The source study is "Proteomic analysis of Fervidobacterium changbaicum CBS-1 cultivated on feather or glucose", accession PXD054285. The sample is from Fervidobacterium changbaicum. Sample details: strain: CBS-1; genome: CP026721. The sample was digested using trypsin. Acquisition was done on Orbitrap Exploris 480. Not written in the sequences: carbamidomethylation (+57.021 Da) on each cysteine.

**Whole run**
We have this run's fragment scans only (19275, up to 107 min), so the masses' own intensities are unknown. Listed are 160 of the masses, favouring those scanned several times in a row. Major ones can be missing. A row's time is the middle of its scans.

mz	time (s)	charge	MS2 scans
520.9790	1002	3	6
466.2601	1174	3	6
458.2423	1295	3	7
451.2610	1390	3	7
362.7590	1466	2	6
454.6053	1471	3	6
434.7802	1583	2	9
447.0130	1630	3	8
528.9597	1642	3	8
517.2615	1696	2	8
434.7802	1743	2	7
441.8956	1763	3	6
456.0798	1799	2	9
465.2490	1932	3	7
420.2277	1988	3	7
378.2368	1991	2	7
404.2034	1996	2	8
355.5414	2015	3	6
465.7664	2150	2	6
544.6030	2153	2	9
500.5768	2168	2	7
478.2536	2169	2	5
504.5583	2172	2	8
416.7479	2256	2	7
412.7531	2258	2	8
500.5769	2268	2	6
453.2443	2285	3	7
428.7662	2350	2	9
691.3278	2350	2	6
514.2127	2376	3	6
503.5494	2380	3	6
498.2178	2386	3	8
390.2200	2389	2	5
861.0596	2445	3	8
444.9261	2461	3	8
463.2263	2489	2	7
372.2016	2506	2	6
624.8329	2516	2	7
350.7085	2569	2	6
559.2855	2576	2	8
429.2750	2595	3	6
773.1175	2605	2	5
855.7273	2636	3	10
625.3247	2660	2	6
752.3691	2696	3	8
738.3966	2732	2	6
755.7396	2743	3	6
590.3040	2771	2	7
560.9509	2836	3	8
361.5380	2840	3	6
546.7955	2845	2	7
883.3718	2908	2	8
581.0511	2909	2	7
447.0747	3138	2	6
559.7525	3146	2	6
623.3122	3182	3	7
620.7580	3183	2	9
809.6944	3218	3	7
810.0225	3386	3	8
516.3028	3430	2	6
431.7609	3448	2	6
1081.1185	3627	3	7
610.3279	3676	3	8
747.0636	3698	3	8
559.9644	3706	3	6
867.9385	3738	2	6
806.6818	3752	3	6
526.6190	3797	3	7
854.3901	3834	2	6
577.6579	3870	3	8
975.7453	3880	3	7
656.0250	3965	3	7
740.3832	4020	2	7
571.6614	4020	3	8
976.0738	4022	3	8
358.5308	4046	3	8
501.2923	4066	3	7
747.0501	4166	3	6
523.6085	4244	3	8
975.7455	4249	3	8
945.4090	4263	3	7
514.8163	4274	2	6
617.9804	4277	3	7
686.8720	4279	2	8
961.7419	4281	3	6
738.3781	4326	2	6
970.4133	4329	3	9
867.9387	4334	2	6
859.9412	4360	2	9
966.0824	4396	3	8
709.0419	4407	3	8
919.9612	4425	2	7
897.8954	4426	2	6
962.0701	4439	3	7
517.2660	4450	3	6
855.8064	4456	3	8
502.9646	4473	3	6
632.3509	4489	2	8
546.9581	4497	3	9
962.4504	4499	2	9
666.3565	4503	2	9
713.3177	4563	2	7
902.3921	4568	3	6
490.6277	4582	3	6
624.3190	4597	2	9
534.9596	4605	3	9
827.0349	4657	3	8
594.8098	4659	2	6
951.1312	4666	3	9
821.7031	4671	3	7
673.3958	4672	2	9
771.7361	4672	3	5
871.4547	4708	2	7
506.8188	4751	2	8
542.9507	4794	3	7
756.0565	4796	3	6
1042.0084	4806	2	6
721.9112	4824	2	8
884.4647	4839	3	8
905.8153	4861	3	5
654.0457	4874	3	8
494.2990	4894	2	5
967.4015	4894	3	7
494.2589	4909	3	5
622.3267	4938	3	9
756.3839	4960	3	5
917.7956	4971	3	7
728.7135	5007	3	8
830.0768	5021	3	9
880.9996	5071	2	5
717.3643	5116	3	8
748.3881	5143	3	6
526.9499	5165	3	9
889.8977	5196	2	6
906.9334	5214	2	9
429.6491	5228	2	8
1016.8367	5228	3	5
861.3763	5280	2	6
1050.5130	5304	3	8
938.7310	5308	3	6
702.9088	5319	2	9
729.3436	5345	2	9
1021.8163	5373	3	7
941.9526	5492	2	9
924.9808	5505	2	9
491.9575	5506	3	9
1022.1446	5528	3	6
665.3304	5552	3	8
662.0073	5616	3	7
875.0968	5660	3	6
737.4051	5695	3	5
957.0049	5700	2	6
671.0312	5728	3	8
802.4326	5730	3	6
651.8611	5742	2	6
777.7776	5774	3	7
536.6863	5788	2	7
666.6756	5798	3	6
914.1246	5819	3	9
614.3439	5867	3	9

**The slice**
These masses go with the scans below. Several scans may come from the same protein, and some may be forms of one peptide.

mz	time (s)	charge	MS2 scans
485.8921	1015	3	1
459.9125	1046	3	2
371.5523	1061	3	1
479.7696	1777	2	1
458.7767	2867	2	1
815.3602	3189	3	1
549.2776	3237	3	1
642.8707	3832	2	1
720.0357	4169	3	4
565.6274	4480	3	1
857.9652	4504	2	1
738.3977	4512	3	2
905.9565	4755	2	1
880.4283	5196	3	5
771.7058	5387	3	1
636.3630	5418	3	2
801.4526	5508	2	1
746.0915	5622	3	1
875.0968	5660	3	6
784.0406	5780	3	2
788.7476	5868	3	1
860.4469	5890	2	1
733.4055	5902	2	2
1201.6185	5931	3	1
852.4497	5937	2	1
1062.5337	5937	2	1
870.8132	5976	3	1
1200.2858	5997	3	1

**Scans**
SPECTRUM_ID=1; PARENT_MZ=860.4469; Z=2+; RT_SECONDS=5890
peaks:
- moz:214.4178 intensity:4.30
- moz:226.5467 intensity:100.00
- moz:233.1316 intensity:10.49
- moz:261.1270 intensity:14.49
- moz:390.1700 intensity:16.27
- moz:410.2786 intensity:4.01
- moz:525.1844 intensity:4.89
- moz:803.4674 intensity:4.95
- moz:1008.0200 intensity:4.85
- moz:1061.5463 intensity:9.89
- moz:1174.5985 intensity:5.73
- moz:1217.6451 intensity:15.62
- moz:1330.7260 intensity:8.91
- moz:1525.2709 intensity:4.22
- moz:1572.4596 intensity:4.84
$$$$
Assignments:
- 803.4674: y7
- 1061.5463: y9 +EE
- 1217.6451: y11 +GV
- 1330.7260: y12 +L
- 261.1270: b2 +M(+15.99)L
- 390.1700: b3 +E
- 233.1316: a2
Sequence: M(+15.99)LELGVEEFIELGPK
Conf.: 90%

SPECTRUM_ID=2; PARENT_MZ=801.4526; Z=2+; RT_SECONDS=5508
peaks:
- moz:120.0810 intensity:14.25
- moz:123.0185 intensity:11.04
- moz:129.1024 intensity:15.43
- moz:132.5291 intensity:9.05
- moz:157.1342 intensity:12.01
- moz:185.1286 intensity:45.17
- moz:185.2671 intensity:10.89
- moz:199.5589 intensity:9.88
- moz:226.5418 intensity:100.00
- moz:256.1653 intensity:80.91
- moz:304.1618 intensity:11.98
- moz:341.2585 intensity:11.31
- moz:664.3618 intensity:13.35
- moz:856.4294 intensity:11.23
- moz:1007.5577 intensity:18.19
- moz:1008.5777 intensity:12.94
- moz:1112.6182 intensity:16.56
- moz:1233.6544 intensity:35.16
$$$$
Assignments:
- 1007.5577: y9
- 1233.6544: y11 +PE
- 185.1286: b2 +IA
- 256.1653: b3 +A
- 129.1024: y1-H2O
- 157.1342: a2
- 120.0810: Imm-F
Sequence: IAAIPEPFVTMTLAK
Conf.: 90%

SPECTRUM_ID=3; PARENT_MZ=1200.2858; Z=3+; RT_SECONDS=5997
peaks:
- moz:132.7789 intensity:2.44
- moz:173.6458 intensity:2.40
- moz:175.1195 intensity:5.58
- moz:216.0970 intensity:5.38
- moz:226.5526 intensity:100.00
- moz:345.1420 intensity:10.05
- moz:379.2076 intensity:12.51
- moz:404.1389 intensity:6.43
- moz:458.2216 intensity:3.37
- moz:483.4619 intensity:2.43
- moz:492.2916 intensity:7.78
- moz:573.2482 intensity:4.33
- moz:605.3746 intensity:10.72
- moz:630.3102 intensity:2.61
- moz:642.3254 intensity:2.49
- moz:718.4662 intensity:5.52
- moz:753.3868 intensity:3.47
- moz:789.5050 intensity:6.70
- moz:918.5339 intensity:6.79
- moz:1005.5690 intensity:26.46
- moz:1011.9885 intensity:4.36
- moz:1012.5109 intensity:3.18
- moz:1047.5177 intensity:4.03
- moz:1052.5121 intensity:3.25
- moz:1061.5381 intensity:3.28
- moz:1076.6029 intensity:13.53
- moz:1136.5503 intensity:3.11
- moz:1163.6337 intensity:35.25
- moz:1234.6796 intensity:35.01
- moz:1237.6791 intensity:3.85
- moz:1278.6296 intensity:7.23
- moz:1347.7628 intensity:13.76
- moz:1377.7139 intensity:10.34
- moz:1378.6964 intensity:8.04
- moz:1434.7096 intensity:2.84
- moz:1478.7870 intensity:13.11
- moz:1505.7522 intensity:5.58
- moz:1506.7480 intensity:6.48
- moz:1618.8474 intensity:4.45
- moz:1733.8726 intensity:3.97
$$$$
Assignments:
- 175.1195: y1 +R
- 379.2076: y3 +GF
- 492.2916: y4 +L
- 605.3746: y5 +I
- 718.4662: y6 +I
- 789.5050: y7 +A
- 918.5339: y8 +E
- 1005.5690: y9 +S
- 1076.6029: y10 +A
- 1163.6337: y11 +S
- 1234.6796: y12 +A
- 1347.7628: y13 +L
- 1478.7870: y14 +M
- 216.0970: b2 +TN
- 345.1420: b3 +E
- 458.2216: b4 +I
- 573.2482: b5 +D
- 1136.5503: b10
- 1278.6296: b12 +AA
- 1377.7139: b13 +V
- 1434.7096: b14 +G
- 1505.7522: b15 +A
- 753.3868: b15++
- 1618.8474: b16 +I
- 1052.5121: b21-NH3++
- 404.1389: internal NSSD
- 1506.7480: b15 isotope
Sequence: TNEIDIDVVHAAVGAINSSDVMLASASEAIILGFR
Conf.: 99%

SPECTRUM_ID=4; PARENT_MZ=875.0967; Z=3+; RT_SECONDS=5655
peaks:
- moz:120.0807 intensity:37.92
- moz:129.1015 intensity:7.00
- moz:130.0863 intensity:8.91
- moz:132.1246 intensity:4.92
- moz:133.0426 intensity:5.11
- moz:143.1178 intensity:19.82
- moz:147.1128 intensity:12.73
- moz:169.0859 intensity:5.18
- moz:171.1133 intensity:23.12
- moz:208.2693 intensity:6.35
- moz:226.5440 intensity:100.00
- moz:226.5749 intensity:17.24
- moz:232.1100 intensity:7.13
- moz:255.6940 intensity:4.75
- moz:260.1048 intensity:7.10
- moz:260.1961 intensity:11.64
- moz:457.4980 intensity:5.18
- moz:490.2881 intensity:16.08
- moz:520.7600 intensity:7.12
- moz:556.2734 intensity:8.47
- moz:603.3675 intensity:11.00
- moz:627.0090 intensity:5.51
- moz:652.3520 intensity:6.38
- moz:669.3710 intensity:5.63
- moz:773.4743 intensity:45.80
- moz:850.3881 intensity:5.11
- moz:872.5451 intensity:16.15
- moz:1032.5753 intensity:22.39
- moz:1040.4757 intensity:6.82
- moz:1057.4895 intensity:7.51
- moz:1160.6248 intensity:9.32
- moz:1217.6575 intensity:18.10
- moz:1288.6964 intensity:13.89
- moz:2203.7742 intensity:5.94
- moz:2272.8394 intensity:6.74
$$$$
Assignments:
- 147.1128: y1 +K
- 260.1961: y2 +I
- 490.2881: y4 +TE
- 603.3675: y5 +I
- 773.4743: y7 +GL
- 872.5451: y8 +V
- 1032.5753: y9 +C
- 1160.6248: y10 +Q
- 1217.6575: y11 +G
- 1288.6964: y12 +A
- 171.1133: b2 +AV
- 556.2734: b6
- 1057.4895: b11
- 129.1015: y1-H2O
- 130.0863: y1-NH3
- 143.1178: a2
- 232.1100: internal CV-CO
- 260.1048: internal CV
- 120.0807: Imm-F
- 133.0426: Imm-C(cam)
Sequence: AVVDGNIDEGSFMAGQCVGLITEIK
Conf.: 99%

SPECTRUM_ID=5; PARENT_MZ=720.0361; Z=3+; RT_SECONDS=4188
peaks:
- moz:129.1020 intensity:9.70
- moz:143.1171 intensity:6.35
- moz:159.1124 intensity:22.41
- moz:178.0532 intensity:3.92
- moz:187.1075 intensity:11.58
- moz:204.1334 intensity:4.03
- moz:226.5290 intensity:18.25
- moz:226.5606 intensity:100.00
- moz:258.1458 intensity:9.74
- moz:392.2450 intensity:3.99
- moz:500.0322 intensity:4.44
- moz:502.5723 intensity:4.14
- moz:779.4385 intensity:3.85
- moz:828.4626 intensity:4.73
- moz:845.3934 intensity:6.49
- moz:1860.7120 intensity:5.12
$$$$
Assignments:
- 204.1334: y2 +GK
- 187.1075: b2 +SV
- 258.1458: b3 +A
- 129.1020: y1-H2O
- 159.1124: a2
Sequence: SVAVLLEYDGKTGSELYEGK
Conf.: 60%

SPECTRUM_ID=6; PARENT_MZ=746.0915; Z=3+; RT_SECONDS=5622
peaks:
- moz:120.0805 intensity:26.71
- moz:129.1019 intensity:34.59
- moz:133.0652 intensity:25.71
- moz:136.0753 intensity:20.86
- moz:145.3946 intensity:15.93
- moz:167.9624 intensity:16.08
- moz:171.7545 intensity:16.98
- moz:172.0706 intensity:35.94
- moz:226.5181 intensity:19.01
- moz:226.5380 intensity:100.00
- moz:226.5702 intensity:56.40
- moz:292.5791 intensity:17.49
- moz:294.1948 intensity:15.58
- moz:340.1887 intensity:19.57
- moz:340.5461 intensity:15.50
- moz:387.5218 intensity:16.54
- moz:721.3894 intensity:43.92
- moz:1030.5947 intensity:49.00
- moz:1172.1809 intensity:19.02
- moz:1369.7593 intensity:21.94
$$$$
Assignments:
- 721.3894: y6
- 1030.5947: y9 +PVI
- 1369.7593: y12 +PEI
- 172.0706: b2 +GN
- 129.1019: y1-H2O
- 340.1887: internal LPE
- 136.0753: Imm-Y
Sequence: GNVGIAEILPEIPVIPADYKK
Conf.: 60%

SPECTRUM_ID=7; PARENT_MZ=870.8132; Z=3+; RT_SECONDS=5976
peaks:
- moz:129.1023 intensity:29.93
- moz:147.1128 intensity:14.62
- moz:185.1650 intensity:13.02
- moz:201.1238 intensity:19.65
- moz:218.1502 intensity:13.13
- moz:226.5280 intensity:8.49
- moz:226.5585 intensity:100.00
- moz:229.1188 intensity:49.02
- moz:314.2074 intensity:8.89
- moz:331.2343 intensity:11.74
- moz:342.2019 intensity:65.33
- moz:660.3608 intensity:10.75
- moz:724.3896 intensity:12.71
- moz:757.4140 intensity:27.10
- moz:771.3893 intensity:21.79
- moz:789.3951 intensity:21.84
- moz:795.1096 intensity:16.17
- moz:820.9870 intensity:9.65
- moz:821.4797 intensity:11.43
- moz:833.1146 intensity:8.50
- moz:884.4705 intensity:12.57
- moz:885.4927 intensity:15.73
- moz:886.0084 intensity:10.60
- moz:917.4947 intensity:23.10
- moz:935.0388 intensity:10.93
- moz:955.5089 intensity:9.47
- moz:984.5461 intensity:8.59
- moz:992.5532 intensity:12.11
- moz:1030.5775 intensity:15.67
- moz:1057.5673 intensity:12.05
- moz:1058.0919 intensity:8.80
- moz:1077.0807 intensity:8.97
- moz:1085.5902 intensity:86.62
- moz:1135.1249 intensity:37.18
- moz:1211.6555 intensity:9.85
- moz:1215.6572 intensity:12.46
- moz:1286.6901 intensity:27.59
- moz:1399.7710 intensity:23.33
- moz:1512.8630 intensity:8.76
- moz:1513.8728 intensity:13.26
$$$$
Assignments:
- 147.1128: y1 +K
- 218.1502: y2 +A
- 331.2343: y3 +L
- 660.3608: y6 +AEE
- 789.3951: y7 +E
- 917.4947: y8 +K
- 1030.5775: y9 +L
- 1215.6572: y11 +NA
- 1286.6901: y12 +A
- 1399.7710: y13 +I
- 1512.8630: y14 +I
- 820.9870: y15++ +K
- 935.0388: y17++ +VE
- 992.5532: y18++ +D
- 1085.5902: y20++ +GE
- 1135.1249: y21++ +V
- 833.1146: y23+++ +DI
- 229.1188: b2 +LD
- 342.2019: b3 +I
- 1211.6555: b11
- 129.1023: y1-H2O
- 771.3893: y7-H2O
- 1077.0807: y20-NH3++
- 201.1238: a2
- 314.2074: a3
- 1513.8728: y14 isotope
Sequence: LDIVGEDVEKIIANALKEAEELAK
Conf.: 99%

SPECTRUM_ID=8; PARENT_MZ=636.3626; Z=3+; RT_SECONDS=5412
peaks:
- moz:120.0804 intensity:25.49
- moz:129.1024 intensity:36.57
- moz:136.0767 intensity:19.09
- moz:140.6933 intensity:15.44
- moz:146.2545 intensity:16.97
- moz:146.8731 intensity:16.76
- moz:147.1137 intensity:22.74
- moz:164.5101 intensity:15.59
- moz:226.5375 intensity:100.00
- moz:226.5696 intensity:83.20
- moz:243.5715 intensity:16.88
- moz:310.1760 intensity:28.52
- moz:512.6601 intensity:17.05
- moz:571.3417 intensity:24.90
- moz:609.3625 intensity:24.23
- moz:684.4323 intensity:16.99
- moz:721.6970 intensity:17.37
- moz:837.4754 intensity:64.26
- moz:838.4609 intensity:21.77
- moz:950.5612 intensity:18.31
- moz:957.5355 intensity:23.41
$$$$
Assignments:
- 147.1137: y1 +K
- 310.1760: y2 +Y
- 609.3625: y5 +SVL
- 837.4754: y7 +DL
- 950.5612: y8 +I
- 571.3417: b5
- 684.4323: b6 +I
- 957.5355: b9 +GSE
- 129.1024: y1-H2O
- 136.0767: Imm-Y
Sequence: KLESLIGSEIDLSVLYK
Conf.: 90%

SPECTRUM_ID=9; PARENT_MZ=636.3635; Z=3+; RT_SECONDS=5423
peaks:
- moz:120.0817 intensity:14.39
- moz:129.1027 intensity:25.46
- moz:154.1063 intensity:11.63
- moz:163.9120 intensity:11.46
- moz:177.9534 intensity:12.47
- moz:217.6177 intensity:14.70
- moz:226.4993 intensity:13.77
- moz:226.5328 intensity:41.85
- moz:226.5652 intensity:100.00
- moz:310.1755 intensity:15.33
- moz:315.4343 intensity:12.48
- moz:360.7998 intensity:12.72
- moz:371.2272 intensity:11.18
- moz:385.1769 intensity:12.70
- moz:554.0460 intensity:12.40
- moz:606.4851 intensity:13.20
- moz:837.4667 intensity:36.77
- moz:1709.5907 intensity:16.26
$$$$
Assignments:
- 310.1755: y2 +YK
- 837.4667: y7
- 371.2272: b3 +KLE
- 129.1027: y1-H2O
Sequence: KLESLIGSEIDLSVLYK
Conf.: 60%

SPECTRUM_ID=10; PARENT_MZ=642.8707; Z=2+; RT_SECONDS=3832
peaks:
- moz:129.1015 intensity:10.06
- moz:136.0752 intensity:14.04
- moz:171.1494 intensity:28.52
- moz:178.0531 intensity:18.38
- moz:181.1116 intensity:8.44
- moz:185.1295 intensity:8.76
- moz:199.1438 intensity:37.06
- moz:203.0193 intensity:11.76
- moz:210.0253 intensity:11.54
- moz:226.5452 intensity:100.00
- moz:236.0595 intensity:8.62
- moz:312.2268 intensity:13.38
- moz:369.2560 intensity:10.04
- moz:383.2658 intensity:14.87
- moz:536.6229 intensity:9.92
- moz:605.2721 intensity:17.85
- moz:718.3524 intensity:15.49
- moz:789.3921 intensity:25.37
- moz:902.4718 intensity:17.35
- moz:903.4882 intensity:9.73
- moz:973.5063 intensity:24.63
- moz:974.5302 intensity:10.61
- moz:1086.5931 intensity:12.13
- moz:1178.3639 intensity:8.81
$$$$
Assignments:
- 605.2721: y5
- 718.3524: y6 +L
- 789.3921: y7 +A
- 902.4718: y8 +I
- 973.5063: y9 +A
- 1086.5931: y10 +I
- 199.1438: b2 +VV
- 312.2268: b3 +I
- 383.2658: b4 +A
- 129.1015: y1-H2O
- 171.1494: a2
- 185.1295: internal IA
Sequence: VVIAIALSCNPK
Conf.: 99%

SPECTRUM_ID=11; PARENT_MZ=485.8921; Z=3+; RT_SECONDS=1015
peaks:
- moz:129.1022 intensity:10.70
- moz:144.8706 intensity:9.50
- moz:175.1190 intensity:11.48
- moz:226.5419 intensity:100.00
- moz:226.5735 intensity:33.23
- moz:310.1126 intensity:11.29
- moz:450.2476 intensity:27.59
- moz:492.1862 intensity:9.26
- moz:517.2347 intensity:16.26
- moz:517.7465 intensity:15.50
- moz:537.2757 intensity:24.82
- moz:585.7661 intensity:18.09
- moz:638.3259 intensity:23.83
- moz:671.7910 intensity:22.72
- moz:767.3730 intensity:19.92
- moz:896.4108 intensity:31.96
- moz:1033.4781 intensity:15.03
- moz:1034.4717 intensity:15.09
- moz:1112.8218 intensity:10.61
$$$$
Assignments:
- 175.1190: y1 +R
- 450.2476: y4 +GAF
- 537.2757: y5 +S
- 638.3259: y6 +T
- 767.3730: y7 +E
- 896.4108: y8 +E
- 1033.4781: y9 +H
- 517.2347: y9++
- 585.7661: y10++ +H
- 671.7910: y12++ +GD
- 310.1126: internal GDH
Sequence: LGDHHEETSGAFR
Conf.: 99%

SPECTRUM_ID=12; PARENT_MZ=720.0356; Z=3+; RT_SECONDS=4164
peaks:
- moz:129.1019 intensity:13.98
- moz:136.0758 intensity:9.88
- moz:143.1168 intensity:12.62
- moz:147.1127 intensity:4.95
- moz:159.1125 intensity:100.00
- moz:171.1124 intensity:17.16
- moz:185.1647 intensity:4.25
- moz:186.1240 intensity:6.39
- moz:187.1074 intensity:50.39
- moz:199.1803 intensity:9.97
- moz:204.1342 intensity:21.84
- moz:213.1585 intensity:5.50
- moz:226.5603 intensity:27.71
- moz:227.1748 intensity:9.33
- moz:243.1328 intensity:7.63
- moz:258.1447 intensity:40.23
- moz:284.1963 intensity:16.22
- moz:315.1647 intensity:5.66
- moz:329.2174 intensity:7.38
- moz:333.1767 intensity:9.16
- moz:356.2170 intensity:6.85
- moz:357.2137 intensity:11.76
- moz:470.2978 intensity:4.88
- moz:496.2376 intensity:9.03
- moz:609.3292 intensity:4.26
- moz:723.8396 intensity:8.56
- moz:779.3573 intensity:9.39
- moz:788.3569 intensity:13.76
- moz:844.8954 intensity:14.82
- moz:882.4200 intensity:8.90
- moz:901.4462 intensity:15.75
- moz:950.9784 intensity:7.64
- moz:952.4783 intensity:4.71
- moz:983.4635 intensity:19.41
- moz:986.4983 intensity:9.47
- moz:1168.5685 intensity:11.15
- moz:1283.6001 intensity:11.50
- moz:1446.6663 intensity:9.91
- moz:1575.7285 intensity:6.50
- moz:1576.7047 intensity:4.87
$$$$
Assignments:
- 147.1127: y1 +K
- 204.1342: y2 +G
- 333.1767: y3 +E
- 496.2376: y4 +Y
- 609.3292: y5 +L
- 882.4200: y8 +GSE
- 983.4635: y9 +T
- 1168.5685: y11 +GK
- 1283.6001: y12 +D
- 1446.6663: y13 +Y
- 723.8396: y13++
- 1575.7285: y14 +E
- 788.3569: y14++
- 844.8954: y15++ +L
- 901.4462: y16++ +L
- 950.9784: y17++ +V
- 986.4983: y18++ +A
- 187.1074: b2 +SV
- 258.1447: b3 +A
- 357.2137: b4 +V
- 470.2978: b5 +L
- 129.1019: y1-H2O
- 186.1240: y2-H2O
- 315.1647: y3-H2O
- 779.3573: y14-H2O++
- 159.1125: a2
- 329.2174: a4
- 143.1168: internal VA-CO
- 171.1124: internal VA
- 185.1647: internal VL-CO
- 199.1803: internal LL-CO
- 213.1585: internal VL
- 227.1748: internal LL
- 243.1328: internal LE
- 284.1963: internal AVL
- 356.2170: internal LLE
- 136.0758: Imm-Y
Sequence: SVAVLLEYDGKTGSELYEGK
Conf.: 99%

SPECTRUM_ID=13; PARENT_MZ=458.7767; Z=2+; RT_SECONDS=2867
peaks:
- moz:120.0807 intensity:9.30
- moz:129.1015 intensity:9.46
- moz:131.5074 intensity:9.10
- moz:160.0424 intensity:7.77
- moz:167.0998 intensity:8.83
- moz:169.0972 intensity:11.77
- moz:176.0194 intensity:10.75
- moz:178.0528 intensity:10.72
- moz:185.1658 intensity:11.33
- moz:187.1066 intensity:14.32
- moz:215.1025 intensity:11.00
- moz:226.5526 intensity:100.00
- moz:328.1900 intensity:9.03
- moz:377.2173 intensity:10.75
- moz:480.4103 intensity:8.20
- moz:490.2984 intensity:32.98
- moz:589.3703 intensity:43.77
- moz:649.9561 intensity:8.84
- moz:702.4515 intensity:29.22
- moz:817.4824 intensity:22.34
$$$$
Assignments:
- 490.2984: y5
- 589.3703: y6 +V
- 817.4824: y8 +ID
- 328.1900: b3 +VID
- 129.1015: y1-H2O
- 377.2173: b8-NH3++
- 185.1658: a2
Sequence: VIDVGAKSK
Conf.: 60%
Other possibilities: VDIVGAKSK (confidence 10%)

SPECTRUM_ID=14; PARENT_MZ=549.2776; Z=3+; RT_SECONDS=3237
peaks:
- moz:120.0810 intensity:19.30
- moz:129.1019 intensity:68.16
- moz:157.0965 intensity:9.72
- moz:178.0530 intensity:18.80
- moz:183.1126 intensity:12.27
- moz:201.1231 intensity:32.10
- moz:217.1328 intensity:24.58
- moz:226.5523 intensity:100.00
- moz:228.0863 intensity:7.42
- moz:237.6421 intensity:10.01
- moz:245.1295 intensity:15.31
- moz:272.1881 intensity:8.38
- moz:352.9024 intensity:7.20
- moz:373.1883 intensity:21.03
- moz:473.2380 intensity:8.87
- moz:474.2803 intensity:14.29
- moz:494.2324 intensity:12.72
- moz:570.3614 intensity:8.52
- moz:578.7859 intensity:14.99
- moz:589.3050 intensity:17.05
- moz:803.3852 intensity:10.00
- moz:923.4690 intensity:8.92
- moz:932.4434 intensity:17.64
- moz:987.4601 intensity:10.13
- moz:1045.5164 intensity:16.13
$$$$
Assignments:
- 474.2803: y4
- 237.6421: y4++
- 589.3050: y5 +D
- 803.3852: y7 +DV
- 932.4434: y8 +E
- 1045.5164: y9 +I
- 473.2380: b4
- 578.7859: y10-NH3++
- 201.1231: a2
- 373.1883: internal PFQ
- 120.0810: Imm-F
Sequence: EVPFQIEDVDGNKR
Conf.: 90%

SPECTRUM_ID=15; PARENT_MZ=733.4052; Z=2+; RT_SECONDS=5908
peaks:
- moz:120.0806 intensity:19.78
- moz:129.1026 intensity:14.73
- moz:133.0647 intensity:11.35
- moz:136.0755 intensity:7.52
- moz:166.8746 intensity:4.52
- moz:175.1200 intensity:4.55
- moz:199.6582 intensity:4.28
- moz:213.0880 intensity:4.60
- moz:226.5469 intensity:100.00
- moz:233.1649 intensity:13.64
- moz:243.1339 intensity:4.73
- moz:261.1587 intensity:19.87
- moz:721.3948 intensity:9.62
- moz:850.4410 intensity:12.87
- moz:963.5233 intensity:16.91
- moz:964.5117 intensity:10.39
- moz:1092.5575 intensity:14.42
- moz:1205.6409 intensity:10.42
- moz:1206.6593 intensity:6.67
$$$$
Assignments:
- 175.1200: y1 +R
- 721.3948: y7
- 850.4410: y8 +E
- 963.5233: y9 +L
- 1092.5575: y10 +E
- 1205.6409: y11 +L
- 261.1587: b2 +FL
- 233.1649: a2
- 243.1339: internal LE
- 120.0806: Imm-F
Sequence: FLLELEFGTAGLR
Conf.: 99%

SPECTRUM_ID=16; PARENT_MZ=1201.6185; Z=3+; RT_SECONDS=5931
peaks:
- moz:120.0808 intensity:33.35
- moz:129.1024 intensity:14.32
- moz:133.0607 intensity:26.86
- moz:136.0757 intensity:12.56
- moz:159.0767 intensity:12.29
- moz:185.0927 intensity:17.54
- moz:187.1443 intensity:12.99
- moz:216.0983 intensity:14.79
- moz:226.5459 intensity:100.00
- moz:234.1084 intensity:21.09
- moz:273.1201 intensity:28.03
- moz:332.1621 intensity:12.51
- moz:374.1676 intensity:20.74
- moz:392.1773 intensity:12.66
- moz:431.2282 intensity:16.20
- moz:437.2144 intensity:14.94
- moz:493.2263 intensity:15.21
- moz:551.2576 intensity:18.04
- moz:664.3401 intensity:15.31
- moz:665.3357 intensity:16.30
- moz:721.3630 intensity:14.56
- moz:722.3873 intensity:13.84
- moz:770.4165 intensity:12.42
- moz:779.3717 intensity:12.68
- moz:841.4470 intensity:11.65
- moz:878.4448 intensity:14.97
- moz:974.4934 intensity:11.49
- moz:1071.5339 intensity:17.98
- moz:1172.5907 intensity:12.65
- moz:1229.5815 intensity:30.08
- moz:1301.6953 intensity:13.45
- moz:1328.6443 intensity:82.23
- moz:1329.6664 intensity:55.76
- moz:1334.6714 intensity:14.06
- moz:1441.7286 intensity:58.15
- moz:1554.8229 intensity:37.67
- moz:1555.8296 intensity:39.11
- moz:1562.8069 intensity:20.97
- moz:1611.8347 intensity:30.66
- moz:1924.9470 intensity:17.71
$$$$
Assignments:
- 133.0607: y1 +N
- 234.1084: y2 +T
- 392.1773: y4 +TG
- 493.2263: y5 +T
- 770.4165: b7
- 841.4470: b8 +A
- 1229.5815: b12
- 1328.6443: b13 +V
- 1441.7286: b14 +I
- 721.3630: b14++
- 1554.8229: b15 +L
- 1611.8347: b16 +G
- 1555.8296: b29++
- 216.0983: y2-H2O
- 273.1201: y3-H2O
- 374.1676: y4-H2O
- 431.2282: b4-H2O
- 187.1443: a2
- 159.0767: internal TG
- 185.0927: internal PS
- 332.1621: internal PSF
- 437.2144: internal IHAD
- 120.0808: Imm-F
- 136.0757: Imm-Y
Sequence: TIAYAIHADDTGVILGPSFVVKPSVFYTFTTGTN
Conf.: 90%

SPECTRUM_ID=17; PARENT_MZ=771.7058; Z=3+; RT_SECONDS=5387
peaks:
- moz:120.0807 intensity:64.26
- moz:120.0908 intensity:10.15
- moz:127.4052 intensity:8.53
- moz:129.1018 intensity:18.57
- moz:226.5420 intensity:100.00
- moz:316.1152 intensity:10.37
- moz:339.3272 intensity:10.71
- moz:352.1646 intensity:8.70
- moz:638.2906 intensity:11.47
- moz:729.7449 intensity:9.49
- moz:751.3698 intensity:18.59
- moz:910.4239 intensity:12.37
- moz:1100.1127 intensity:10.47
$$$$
Assignments:
- 910.4239: y7
- 352.1646: b3 +DHV
- 638.2906: b6 +QTG
- 751.3698: b7 +I
- 129.1018: y1-H2O
- 120.0807: Imm-F
Sequence: DHVQTGIFATFSVDEYIENK
Conf.: 60%

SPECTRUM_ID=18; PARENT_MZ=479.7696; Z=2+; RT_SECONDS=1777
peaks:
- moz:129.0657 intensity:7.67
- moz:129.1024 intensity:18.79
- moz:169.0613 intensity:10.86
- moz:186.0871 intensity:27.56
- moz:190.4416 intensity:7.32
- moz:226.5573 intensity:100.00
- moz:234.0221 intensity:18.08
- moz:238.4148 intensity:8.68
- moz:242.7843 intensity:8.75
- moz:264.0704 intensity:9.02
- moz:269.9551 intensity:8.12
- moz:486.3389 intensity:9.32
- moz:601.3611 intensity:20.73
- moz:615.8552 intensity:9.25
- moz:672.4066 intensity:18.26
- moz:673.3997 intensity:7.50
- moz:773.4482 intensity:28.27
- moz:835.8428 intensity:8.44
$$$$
Assignments:
- 486.3389: y4
- 601.3611: y5 +D
- 672.4066: y6 +A
- 773.4482: y7 +T
- 186.0871: b2 +GQ
- 169.0613: b2-NH3
Sequence: GQTADVVLR
Conf.: 99%

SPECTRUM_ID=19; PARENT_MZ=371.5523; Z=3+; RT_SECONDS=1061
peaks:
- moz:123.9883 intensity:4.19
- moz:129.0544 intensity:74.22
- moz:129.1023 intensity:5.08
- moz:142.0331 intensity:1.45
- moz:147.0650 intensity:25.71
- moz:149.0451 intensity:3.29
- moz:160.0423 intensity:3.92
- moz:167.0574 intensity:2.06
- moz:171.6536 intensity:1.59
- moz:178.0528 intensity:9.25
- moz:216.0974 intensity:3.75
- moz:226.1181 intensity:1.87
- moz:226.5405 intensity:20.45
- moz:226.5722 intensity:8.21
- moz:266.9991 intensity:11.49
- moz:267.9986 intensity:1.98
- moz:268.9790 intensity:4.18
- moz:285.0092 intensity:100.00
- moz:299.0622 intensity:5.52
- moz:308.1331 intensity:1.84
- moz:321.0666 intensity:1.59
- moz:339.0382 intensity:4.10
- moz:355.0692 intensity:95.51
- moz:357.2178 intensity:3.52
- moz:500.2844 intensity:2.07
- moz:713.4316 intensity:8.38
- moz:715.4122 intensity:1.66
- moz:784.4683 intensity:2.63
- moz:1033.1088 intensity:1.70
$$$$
Assignments:
- 784.4683: y7
- 500.2844: y9++ +NT
Sequence: LNTEPAKALR
Conf.: 50%

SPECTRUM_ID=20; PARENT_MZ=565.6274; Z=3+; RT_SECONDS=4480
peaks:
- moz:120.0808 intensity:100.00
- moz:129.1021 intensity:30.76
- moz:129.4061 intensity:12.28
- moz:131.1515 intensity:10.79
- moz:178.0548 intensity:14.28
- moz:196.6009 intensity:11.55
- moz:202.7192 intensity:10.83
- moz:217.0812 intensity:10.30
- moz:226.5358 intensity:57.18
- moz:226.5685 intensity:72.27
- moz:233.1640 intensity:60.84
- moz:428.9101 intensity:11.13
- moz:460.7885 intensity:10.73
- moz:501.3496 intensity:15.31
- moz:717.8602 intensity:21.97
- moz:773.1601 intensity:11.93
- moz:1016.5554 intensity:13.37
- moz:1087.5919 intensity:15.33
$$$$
Assignments:
- 1016.5554: y8
- 1087.5919: y9 +A
- 717.8602: y12++ +ESM
- 129.1021: y1-H2O
- 233.1640: a2
- 217.0812: internal ES
- 120.0808: Imm-F
Sequence: FIESMAEIEKQLEK
Conf.: 60%

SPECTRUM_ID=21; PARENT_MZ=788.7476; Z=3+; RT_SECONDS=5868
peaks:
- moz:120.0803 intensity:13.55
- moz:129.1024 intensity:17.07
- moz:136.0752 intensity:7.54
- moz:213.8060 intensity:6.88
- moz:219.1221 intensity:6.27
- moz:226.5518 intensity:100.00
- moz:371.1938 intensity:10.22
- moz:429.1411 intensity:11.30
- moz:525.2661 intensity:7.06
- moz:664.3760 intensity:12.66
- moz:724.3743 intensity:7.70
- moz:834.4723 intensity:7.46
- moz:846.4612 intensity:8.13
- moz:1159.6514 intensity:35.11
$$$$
Assignments:
- 664.3760: y6
- 834.4723: y8 +GI
- 1159.6514: y11 +PDI
- 846.4612: y15++
- 429.1411: b4-H2O
- 371.1938: internal IEQ
- 120.0803: Imm-F
- 136.0752: Imm-Y
Sequence: EGMEIIEQFKPDIGIVVAYGR
Conf.: 60%

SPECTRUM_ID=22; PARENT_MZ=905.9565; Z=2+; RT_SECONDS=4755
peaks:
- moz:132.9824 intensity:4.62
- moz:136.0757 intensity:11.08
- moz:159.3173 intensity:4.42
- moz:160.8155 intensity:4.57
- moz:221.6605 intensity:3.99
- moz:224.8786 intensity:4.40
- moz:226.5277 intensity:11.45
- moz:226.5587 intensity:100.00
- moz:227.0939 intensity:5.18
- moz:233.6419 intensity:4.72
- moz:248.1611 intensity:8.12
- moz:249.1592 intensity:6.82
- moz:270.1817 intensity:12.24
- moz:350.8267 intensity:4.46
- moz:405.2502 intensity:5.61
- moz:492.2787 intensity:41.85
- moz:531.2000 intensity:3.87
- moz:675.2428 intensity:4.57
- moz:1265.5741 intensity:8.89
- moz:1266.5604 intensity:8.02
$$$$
Assignments:
- 248.1611: y2 +TK
- 492.2787: y4 +PF
- 1265.5741: y11
- 270.1817: b3 +VGI
- 136.0757: Imm-Y
Sequence: VGIYINEEGNMVPFTK
Conf.: 90%

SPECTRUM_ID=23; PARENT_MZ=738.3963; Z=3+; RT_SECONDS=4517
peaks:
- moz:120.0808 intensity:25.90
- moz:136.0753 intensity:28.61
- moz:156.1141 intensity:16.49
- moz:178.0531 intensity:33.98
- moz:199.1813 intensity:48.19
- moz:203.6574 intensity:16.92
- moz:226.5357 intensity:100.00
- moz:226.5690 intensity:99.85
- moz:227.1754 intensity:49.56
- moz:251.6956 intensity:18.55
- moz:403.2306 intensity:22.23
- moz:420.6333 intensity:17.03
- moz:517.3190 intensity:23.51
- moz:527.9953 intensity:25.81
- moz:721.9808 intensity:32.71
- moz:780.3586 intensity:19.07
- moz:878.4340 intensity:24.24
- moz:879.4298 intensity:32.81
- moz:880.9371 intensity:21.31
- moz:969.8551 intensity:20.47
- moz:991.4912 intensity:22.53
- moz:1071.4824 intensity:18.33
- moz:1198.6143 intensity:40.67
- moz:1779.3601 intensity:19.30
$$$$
Assignments: no ion series assigned
Sequence: no confident match

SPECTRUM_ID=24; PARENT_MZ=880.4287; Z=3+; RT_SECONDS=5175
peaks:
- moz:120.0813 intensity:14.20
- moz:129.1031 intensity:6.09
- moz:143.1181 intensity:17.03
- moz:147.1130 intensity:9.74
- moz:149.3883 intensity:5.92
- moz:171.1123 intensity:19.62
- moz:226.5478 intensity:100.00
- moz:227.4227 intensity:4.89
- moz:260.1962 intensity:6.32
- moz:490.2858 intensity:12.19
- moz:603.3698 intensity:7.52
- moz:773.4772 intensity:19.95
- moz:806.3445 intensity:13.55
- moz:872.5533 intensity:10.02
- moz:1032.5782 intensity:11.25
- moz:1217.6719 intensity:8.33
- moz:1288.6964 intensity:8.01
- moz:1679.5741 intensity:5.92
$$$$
Relative to scan 4, the neutral mass is about 16.00 Da heavier. Shared peaks include that scan's y2, y4, y5, y7, y8, y9, y11 and y12.
Assignments:
- 147.1130: y1 +K
- 260.1962: y2 +I
- 490.2858: y4 +TE
- 603.3698: y5 +I
- 773.4772: y7 +GL
- 872.5533: y8 +V
- 1032.5782: y9 +C
- 1217.6719: y11 +GQ
- 1288.6964: y12 +A
- 171.1123: b2 +AV
- 129.1031: y1-H2O
- 143.1181: a2
- 120.0813: Imm-F
Sequence: AVVDGNIDEGSFM(+15.99)AGQCVGLITEIK
Conf.: 90%

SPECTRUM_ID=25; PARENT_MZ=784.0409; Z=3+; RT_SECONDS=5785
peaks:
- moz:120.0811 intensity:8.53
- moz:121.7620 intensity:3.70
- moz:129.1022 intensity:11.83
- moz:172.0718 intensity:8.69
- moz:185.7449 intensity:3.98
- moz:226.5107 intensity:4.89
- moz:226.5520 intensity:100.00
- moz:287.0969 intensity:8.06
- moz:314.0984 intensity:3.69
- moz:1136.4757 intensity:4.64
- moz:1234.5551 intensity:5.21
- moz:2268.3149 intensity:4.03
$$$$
Assignments:
- 1234.5551: y10
- 172.0718: b2 +NG
- 287.0969: b3 +D
- 129.1022: y1-H2O
- 120.0811: Imm-F
Sequence: NGDILVDNKFVFETYADMMK
Conf.: 60%

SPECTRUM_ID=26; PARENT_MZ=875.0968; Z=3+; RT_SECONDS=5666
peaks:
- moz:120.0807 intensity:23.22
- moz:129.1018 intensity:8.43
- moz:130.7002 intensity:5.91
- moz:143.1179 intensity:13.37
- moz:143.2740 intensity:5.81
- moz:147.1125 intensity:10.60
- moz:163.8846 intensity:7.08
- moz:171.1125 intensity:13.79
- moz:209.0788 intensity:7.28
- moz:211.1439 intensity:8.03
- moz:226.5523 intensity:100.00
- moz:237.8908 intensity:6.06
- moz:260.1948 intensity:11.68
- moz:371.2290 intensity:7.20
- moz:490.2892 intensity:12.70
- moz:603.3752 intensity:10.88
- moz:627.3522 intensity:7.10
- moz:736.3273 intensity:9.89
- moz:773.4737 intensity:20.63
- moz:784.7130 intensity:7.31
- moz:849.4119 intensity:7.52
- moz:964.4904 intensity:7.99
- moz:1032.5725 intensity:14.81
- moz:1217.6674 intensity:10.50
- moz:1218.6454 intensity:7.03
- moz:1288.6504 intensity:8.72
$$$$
Same precursor as scan 4 and at about the same time. Shared peaks include that scan's b2, y1, y2, y4, y5, y7, y9 and y11.
Assignments:
- 147.1125: y1 +K
- 260.1948: y2 +I
- 490.2892: y4 +TE
- 603.3752: y5 +I
- 773.4737: y7 +GL
- 1032.5725: y9 +CV
- 1217.6674: y11 +GQ
- 171.1125: b2 +AV
- 129.1018: y1-H2O
- 371.2290: y3-H2O
- 143.1179: a2
- 120.0807: Imm-F
Sequence: AVVDGNIDEGSFMAGQCVGLITEIK
Conf.: 90%

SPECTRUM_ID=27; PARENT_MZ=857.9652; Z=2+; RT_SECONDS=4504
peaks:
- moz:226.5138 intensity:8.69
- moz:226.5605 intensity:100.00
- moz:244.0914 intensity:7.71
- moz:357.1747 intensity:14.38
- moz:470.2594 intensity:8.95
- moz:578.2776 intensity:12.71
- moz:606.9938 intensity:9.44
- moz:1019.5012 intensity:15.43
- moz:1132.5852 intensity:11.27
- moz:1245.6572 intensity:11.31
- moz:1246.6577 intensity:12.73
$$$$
Assignments:
- 578.2776: y6
- 1019.5012: y10
- 1132.5852: y11 +I
- 1245.6572: y12 +L
- 357.1747: b3 +IQD
- 470.2594: b4 +I
- 244.0914: internal GEG
- 1246.6577: y12 isotope
Sequence: IQDILIEVNVSGEGTK
Conf.: 90%

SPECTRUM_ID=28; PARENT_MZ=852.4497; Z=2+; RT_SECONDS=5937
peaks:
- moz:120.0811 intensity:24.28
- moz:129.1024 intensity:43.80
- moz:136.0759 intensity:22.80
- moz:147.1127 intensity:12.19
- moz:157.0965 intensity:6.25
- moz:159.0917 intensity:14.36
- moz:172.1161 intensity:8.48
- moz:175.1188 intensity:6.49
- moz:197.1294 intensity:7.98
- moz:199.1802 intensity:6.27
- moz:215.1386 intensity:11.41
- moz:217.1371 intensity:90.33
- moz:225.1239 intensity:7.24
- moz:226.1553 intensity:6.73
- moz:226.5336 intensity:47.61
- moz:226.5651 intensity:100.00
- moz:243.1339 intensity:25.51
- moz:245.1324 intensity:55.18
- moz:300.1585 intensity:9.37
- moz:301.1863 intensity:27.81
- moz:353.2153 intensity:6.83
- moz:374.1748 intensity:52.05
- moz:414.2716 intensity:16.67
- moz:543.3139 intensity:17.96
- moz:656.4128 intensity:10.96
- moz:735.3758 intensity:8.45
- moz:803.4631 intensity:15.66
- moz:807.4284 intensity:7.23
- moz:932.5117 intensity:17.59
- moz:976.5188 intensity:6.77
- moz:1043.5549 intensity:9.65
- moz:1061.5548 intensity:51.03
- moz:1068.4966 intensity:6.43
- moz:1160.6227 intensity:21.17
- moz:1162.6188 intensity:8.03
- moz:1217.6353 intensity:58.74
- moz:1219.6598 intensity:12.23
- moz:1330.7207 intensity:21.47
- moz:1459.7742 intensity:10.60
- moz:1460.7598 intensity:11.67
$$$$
Against scan 1, this peptide measures about 15.99 Da lighter. The peaks in common include that scan's y7, y9, y11 and y12. Moved by the same mass: that scan's b2 to 245.1324, b3 to 374.1748.
Assignments:
- 147.1127: y1 +K
- 301.1863: y3 +GP
- 414.2716: y4 +L
- 543.3139: y5 +E
- 803.4631: y7 +FI
- 932.5117: y8 +E
- 1061.5548: y9 +E
- 1160.6227: y10 +V
- 1217.6353: y11 +G
- 1330.7207: y12 +L
- 1459.7742: y13 +E
- 245.1324: b2 +ML
- 374.1748: b3 +E
- 129.1024: y1-H2O
- 226.1553: y2-H2O
- 1043.5549: y9-H2O
- 217.1371: a2
- 157.0965: internal GV
- 215.1386: internal LE-CO
- 225.1239: internal LE-H2O
- 243.1339: internal LE
- 120.0811: Imm-F
Sequence: MLELGVEEFIELGPK
Conf.: 99%

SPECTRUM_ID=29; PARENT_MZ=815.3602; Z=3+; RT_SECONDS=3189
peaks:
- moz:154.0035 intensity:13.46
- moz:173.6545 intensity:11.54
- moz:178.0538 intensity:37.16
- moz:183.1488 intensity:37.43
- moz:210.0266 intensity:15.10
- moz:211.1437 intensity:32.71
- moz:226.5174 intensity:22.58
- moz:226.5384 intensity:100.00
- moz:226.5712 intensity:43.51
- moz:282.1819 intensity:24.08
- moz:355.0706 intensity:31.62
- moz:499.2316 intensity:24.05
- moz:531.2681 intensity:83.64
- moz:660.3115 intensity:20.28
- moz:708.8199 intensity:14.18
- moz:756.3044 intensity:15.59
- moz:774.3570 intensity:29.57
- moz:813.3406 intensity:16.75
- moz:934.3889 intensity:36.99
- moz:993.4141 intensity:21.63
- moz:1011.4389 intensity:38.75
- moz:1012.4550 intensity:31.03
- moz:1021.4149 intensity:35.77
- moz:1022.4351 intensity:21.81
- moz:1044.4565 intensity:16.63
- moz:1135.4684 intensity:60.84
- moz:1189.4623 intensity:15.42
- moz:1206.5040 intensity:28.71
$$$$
Assignments: no ion series assigned
Sequence: no confident match

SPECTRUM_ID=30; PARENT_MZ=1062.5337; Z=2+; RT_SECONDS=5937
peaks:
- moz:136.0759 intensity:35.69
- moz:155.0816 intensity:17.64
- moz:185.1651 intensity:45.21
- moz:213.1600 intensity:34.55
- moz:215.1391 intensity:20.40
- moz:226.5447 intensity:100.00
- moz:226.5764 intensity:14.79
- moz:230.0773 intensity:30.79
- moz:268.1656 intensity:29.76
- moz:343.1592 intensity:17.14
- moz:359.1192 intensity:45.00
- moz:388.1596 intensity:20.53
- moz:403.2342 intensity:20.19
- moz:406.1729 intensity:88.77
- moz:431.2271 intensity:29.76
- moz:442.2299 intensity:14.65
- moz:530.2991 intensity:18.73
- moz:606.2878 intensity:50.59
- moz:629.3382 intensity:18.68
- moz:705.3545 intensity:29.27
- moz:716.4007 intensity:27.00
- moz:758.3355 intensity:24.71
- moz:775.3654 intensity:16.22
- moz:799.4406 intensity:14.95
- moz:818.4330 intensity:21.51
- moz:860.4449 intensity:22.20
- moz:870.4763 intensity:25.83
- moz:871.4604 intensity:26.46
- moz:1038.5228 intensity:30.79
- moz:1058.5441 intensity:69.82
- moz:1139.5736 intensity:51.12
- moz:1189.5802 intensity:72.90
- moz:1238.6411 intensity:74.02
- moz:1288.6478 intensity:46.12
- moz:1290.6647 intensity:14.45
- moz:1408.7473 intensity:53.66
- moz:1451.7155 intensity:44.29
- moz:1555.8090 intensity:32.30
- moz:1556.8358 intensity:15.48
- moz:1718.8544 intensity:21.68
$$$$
Assignments:
- 629.3382: y7
- 799.4406: y9 +AV
- 870.4763: y10 +A
- 1058.5441: y12 +GM
- 1189.5802: y13 +M
- 1288.6478: y14 +V
- 1451.7155: y15 +Y
- 1718.8544: y18 +PGL
- 215.1391: a2
- 268.1656: internal PGL
- 431.2271: internal IYPG
- 530.2991: internal PGLYV
- 136.0759: Imm-Y
Sequence: EIYPGLYVMGMAAVSVGGGPR
Conf.: 90%

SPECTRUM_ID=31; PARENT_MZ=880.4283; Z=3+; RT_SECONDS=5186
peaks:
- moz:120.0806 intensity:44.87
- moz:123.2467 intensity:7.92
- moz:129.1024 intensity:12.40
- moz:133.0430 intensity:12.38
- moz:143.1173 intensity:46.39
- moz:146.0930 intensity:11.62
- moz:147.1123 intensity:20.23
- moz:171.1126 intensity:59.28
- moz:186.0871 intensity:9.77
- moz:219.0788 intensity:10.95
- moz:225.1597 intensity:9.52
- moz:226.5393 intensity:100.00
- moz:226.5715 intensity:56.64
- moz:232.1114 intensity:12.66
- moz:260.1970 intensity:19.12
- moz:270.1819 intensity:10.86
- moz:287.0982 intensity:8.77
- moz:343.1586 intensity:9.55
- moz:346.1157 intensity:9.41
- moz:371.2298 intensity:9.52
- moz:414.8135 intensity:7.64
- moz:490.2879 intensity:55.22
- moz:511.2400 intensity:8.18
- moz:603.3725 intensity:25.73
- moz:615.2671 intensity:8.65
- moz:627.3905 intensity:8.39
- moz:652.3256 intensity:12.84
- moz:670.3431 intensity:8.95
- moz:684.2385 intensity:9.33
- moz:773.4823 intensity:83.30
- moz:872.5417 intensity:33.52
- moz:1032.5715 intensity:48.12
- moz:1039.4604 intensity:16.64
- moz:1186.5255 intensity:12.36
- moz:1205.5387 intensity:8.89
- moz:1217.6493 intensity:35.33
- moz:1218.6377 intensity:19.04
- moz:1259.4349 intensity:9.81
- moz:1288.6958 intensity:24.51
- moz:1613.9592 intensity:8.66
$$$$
Same precursor as scan 24 and at about the same time. Shared peaks include scan 24's y2, y4, y5, y7, y8, y9, y11 and y12.
Assignments:
- 147.1123: y1 +K
- 260.1970: y2 +I
- 490.2879: y4 +TE
- 603.3725: y5 +I
- 773.4823: y7 +GL
- 872.5417: y8 +V
- 1032.5715: y9 +C
- 1217.6493: y11 +GQ
- 1288.6958: y12 +A
- 171.1126: b2 +AV
- 270.1819: b3 +V
- 129.1024: y1-H2O
- 371.2298: y3-H2O
- 652.3256: b7-NH3
- 1039.4604: b11-H2O
- 1186.5255: b12-H2O
- 143.1173: a2
- 186.0871: internal GQ
- 219.0788: internal M(+15.99)A
- 287.0982: internal DGN
- 343.1586: internal NID
- 346.1157: internal GQC
- 120.0806: Imm-F
- 133.0430: Imm-C(cam)
Sequence: AVVDGNIDEGSFM(+15.99)AGQCVGLITEIK
Conf.: 90%

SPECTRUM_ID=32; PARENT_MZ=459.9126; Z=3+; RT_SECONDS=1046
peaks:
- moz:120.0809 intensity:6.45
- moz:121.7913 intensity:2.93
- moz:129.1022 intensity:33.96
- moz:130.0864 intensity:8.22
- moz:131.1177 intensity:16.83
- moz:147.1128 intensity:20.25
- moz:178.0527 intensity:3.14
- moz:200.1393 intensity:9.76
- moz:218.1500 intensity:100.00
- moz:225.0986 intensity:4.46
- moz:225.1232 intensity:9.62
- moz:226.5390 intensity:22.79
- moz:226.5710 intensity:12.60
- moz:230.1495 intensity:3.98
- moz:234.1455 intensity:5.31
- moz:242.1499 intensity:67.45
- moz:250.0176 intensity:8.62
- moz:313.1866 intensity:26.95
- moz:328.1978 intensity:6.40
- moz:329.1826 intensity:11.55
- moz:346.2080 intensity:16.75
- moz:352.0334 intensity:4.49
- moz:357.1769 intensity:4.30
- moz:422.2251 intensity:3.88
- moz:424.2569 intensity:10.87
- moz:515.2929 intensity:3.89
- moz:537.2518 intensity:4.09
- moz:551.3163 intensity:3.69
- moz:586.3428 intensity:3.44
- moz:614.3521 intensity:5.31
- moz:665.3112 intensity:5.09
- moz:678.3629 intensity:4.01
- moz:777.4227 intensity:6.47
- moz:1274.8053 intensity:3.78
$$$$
Assignments:
- 147.1128: y1 +K
- 234.1455: y2 +S
- 422.2251: y4 +TS
- 537.2518: y5 +D
- 665.3112: y6 +Q
- 614.3521: b6
- 129.1022: y1-H2O
- 130.0864: y1-NH3
Sequence: GKSEIVVQDTSSK
Conf.: 90%

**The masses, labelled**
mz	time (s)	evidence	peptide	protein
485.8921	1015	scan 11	LGDHHEETSGAFR	FecR family protein (A0ABX5QSA4)
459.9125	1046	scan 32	GKSEIVVQDTSSK	FecR family protein (A0ABX5QSA4)
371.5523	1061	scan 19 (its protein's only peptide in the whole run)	LNTEPAKALR (only a guess)	hppA, if the peptide is right (rests on one peptide)
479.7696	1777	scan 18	GQTADVVLR	ABC transporter substrate-binding protein (A0AAE5XD45)
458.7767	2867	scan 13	VIDVGAKSK (uncertain)	-
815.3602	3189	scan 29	no label	-
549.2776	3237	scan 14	EVPFQIEDVDGNKR	FecR family protein (A0ABX5QSA4)
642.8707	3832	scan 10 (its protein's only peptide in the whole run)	VVIAIALSCNPK	ABC transporter ATP-binding protein (A0ABX5QSK8) (rests on one peptide)
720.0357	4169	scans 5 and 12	SVAVLLEYDGKTGSELYEGK	-
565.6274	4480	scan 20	FIESMAEIEKQLEK (uncertain)	-
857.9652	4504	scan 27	IQDILIEVNVSGEGTK	-
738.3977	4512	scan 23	no label	-
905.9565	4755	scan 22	VGIYINEEGNMVPFTK	-
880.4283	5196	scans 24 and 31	AVVDGNIDEGSFM(+15.99)AGQCVGLITEIK	-
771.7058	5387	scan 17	DHVQTGIFATFSVDEYIENK (uncertain)	-
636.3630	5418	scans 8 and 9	KLESLIGSEIDLSVLYK	-
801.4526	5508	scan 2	IAAIPEPFVTMTLAK	ABC transporter substrate-binding protein (A0AAE5XD45)
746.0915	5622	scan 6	GNVGIAEILPEIPVIPADYKK (uncertain)	FecR family protein (A0ABX5QSA4), if the peptide is right
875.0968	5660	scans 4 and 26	AVVDGNIDEGSFMAGQCVGLITEIK	-
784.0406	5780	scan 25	NGDILVDNKFVFETYADMMK (uncertain)	FecR family protein (A0ABX5QSA4), if the peptide is right
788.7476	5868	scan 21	EGMEIIEQFKPDIGIVVAYGR (uncertain)	-
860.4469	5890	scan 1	M(+15.99)LELGVEEFIELGPK	-
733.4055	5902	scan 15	FLLELEFGTAGLR	-
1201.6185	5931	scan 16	TIAYAIHADDTGVILGPSFVVKPSVFYTFTTGTN	-
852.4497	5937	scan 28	MLELGVEEFIELGPK	-
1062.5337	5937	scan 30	EIYPGLYVMGMAAVSVGGGPR	-
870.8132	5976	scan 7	LDIVGEDVEKIIANALKEAEELAK	-
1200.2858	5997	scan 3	TNEIDIDVVHAAVGAINSSDVMLASASEAIILGFR	-

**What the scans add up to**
- Scans 2 and 18: 2 peptides of ABC transporter substrate-binding protein (CBS1_09560, A0AAE5XD45). These scans cover residues 131-139 and 174-188 of its 312 residues.
- Scans 11, 14 and 32: 3 peptides of FecR family protein (CBS1_06385, A0ABX5QSA4). These scans cover residues 64-77, 90-102 and 173-185 of its 439 residues. Scans 6 and 25 may belong here too.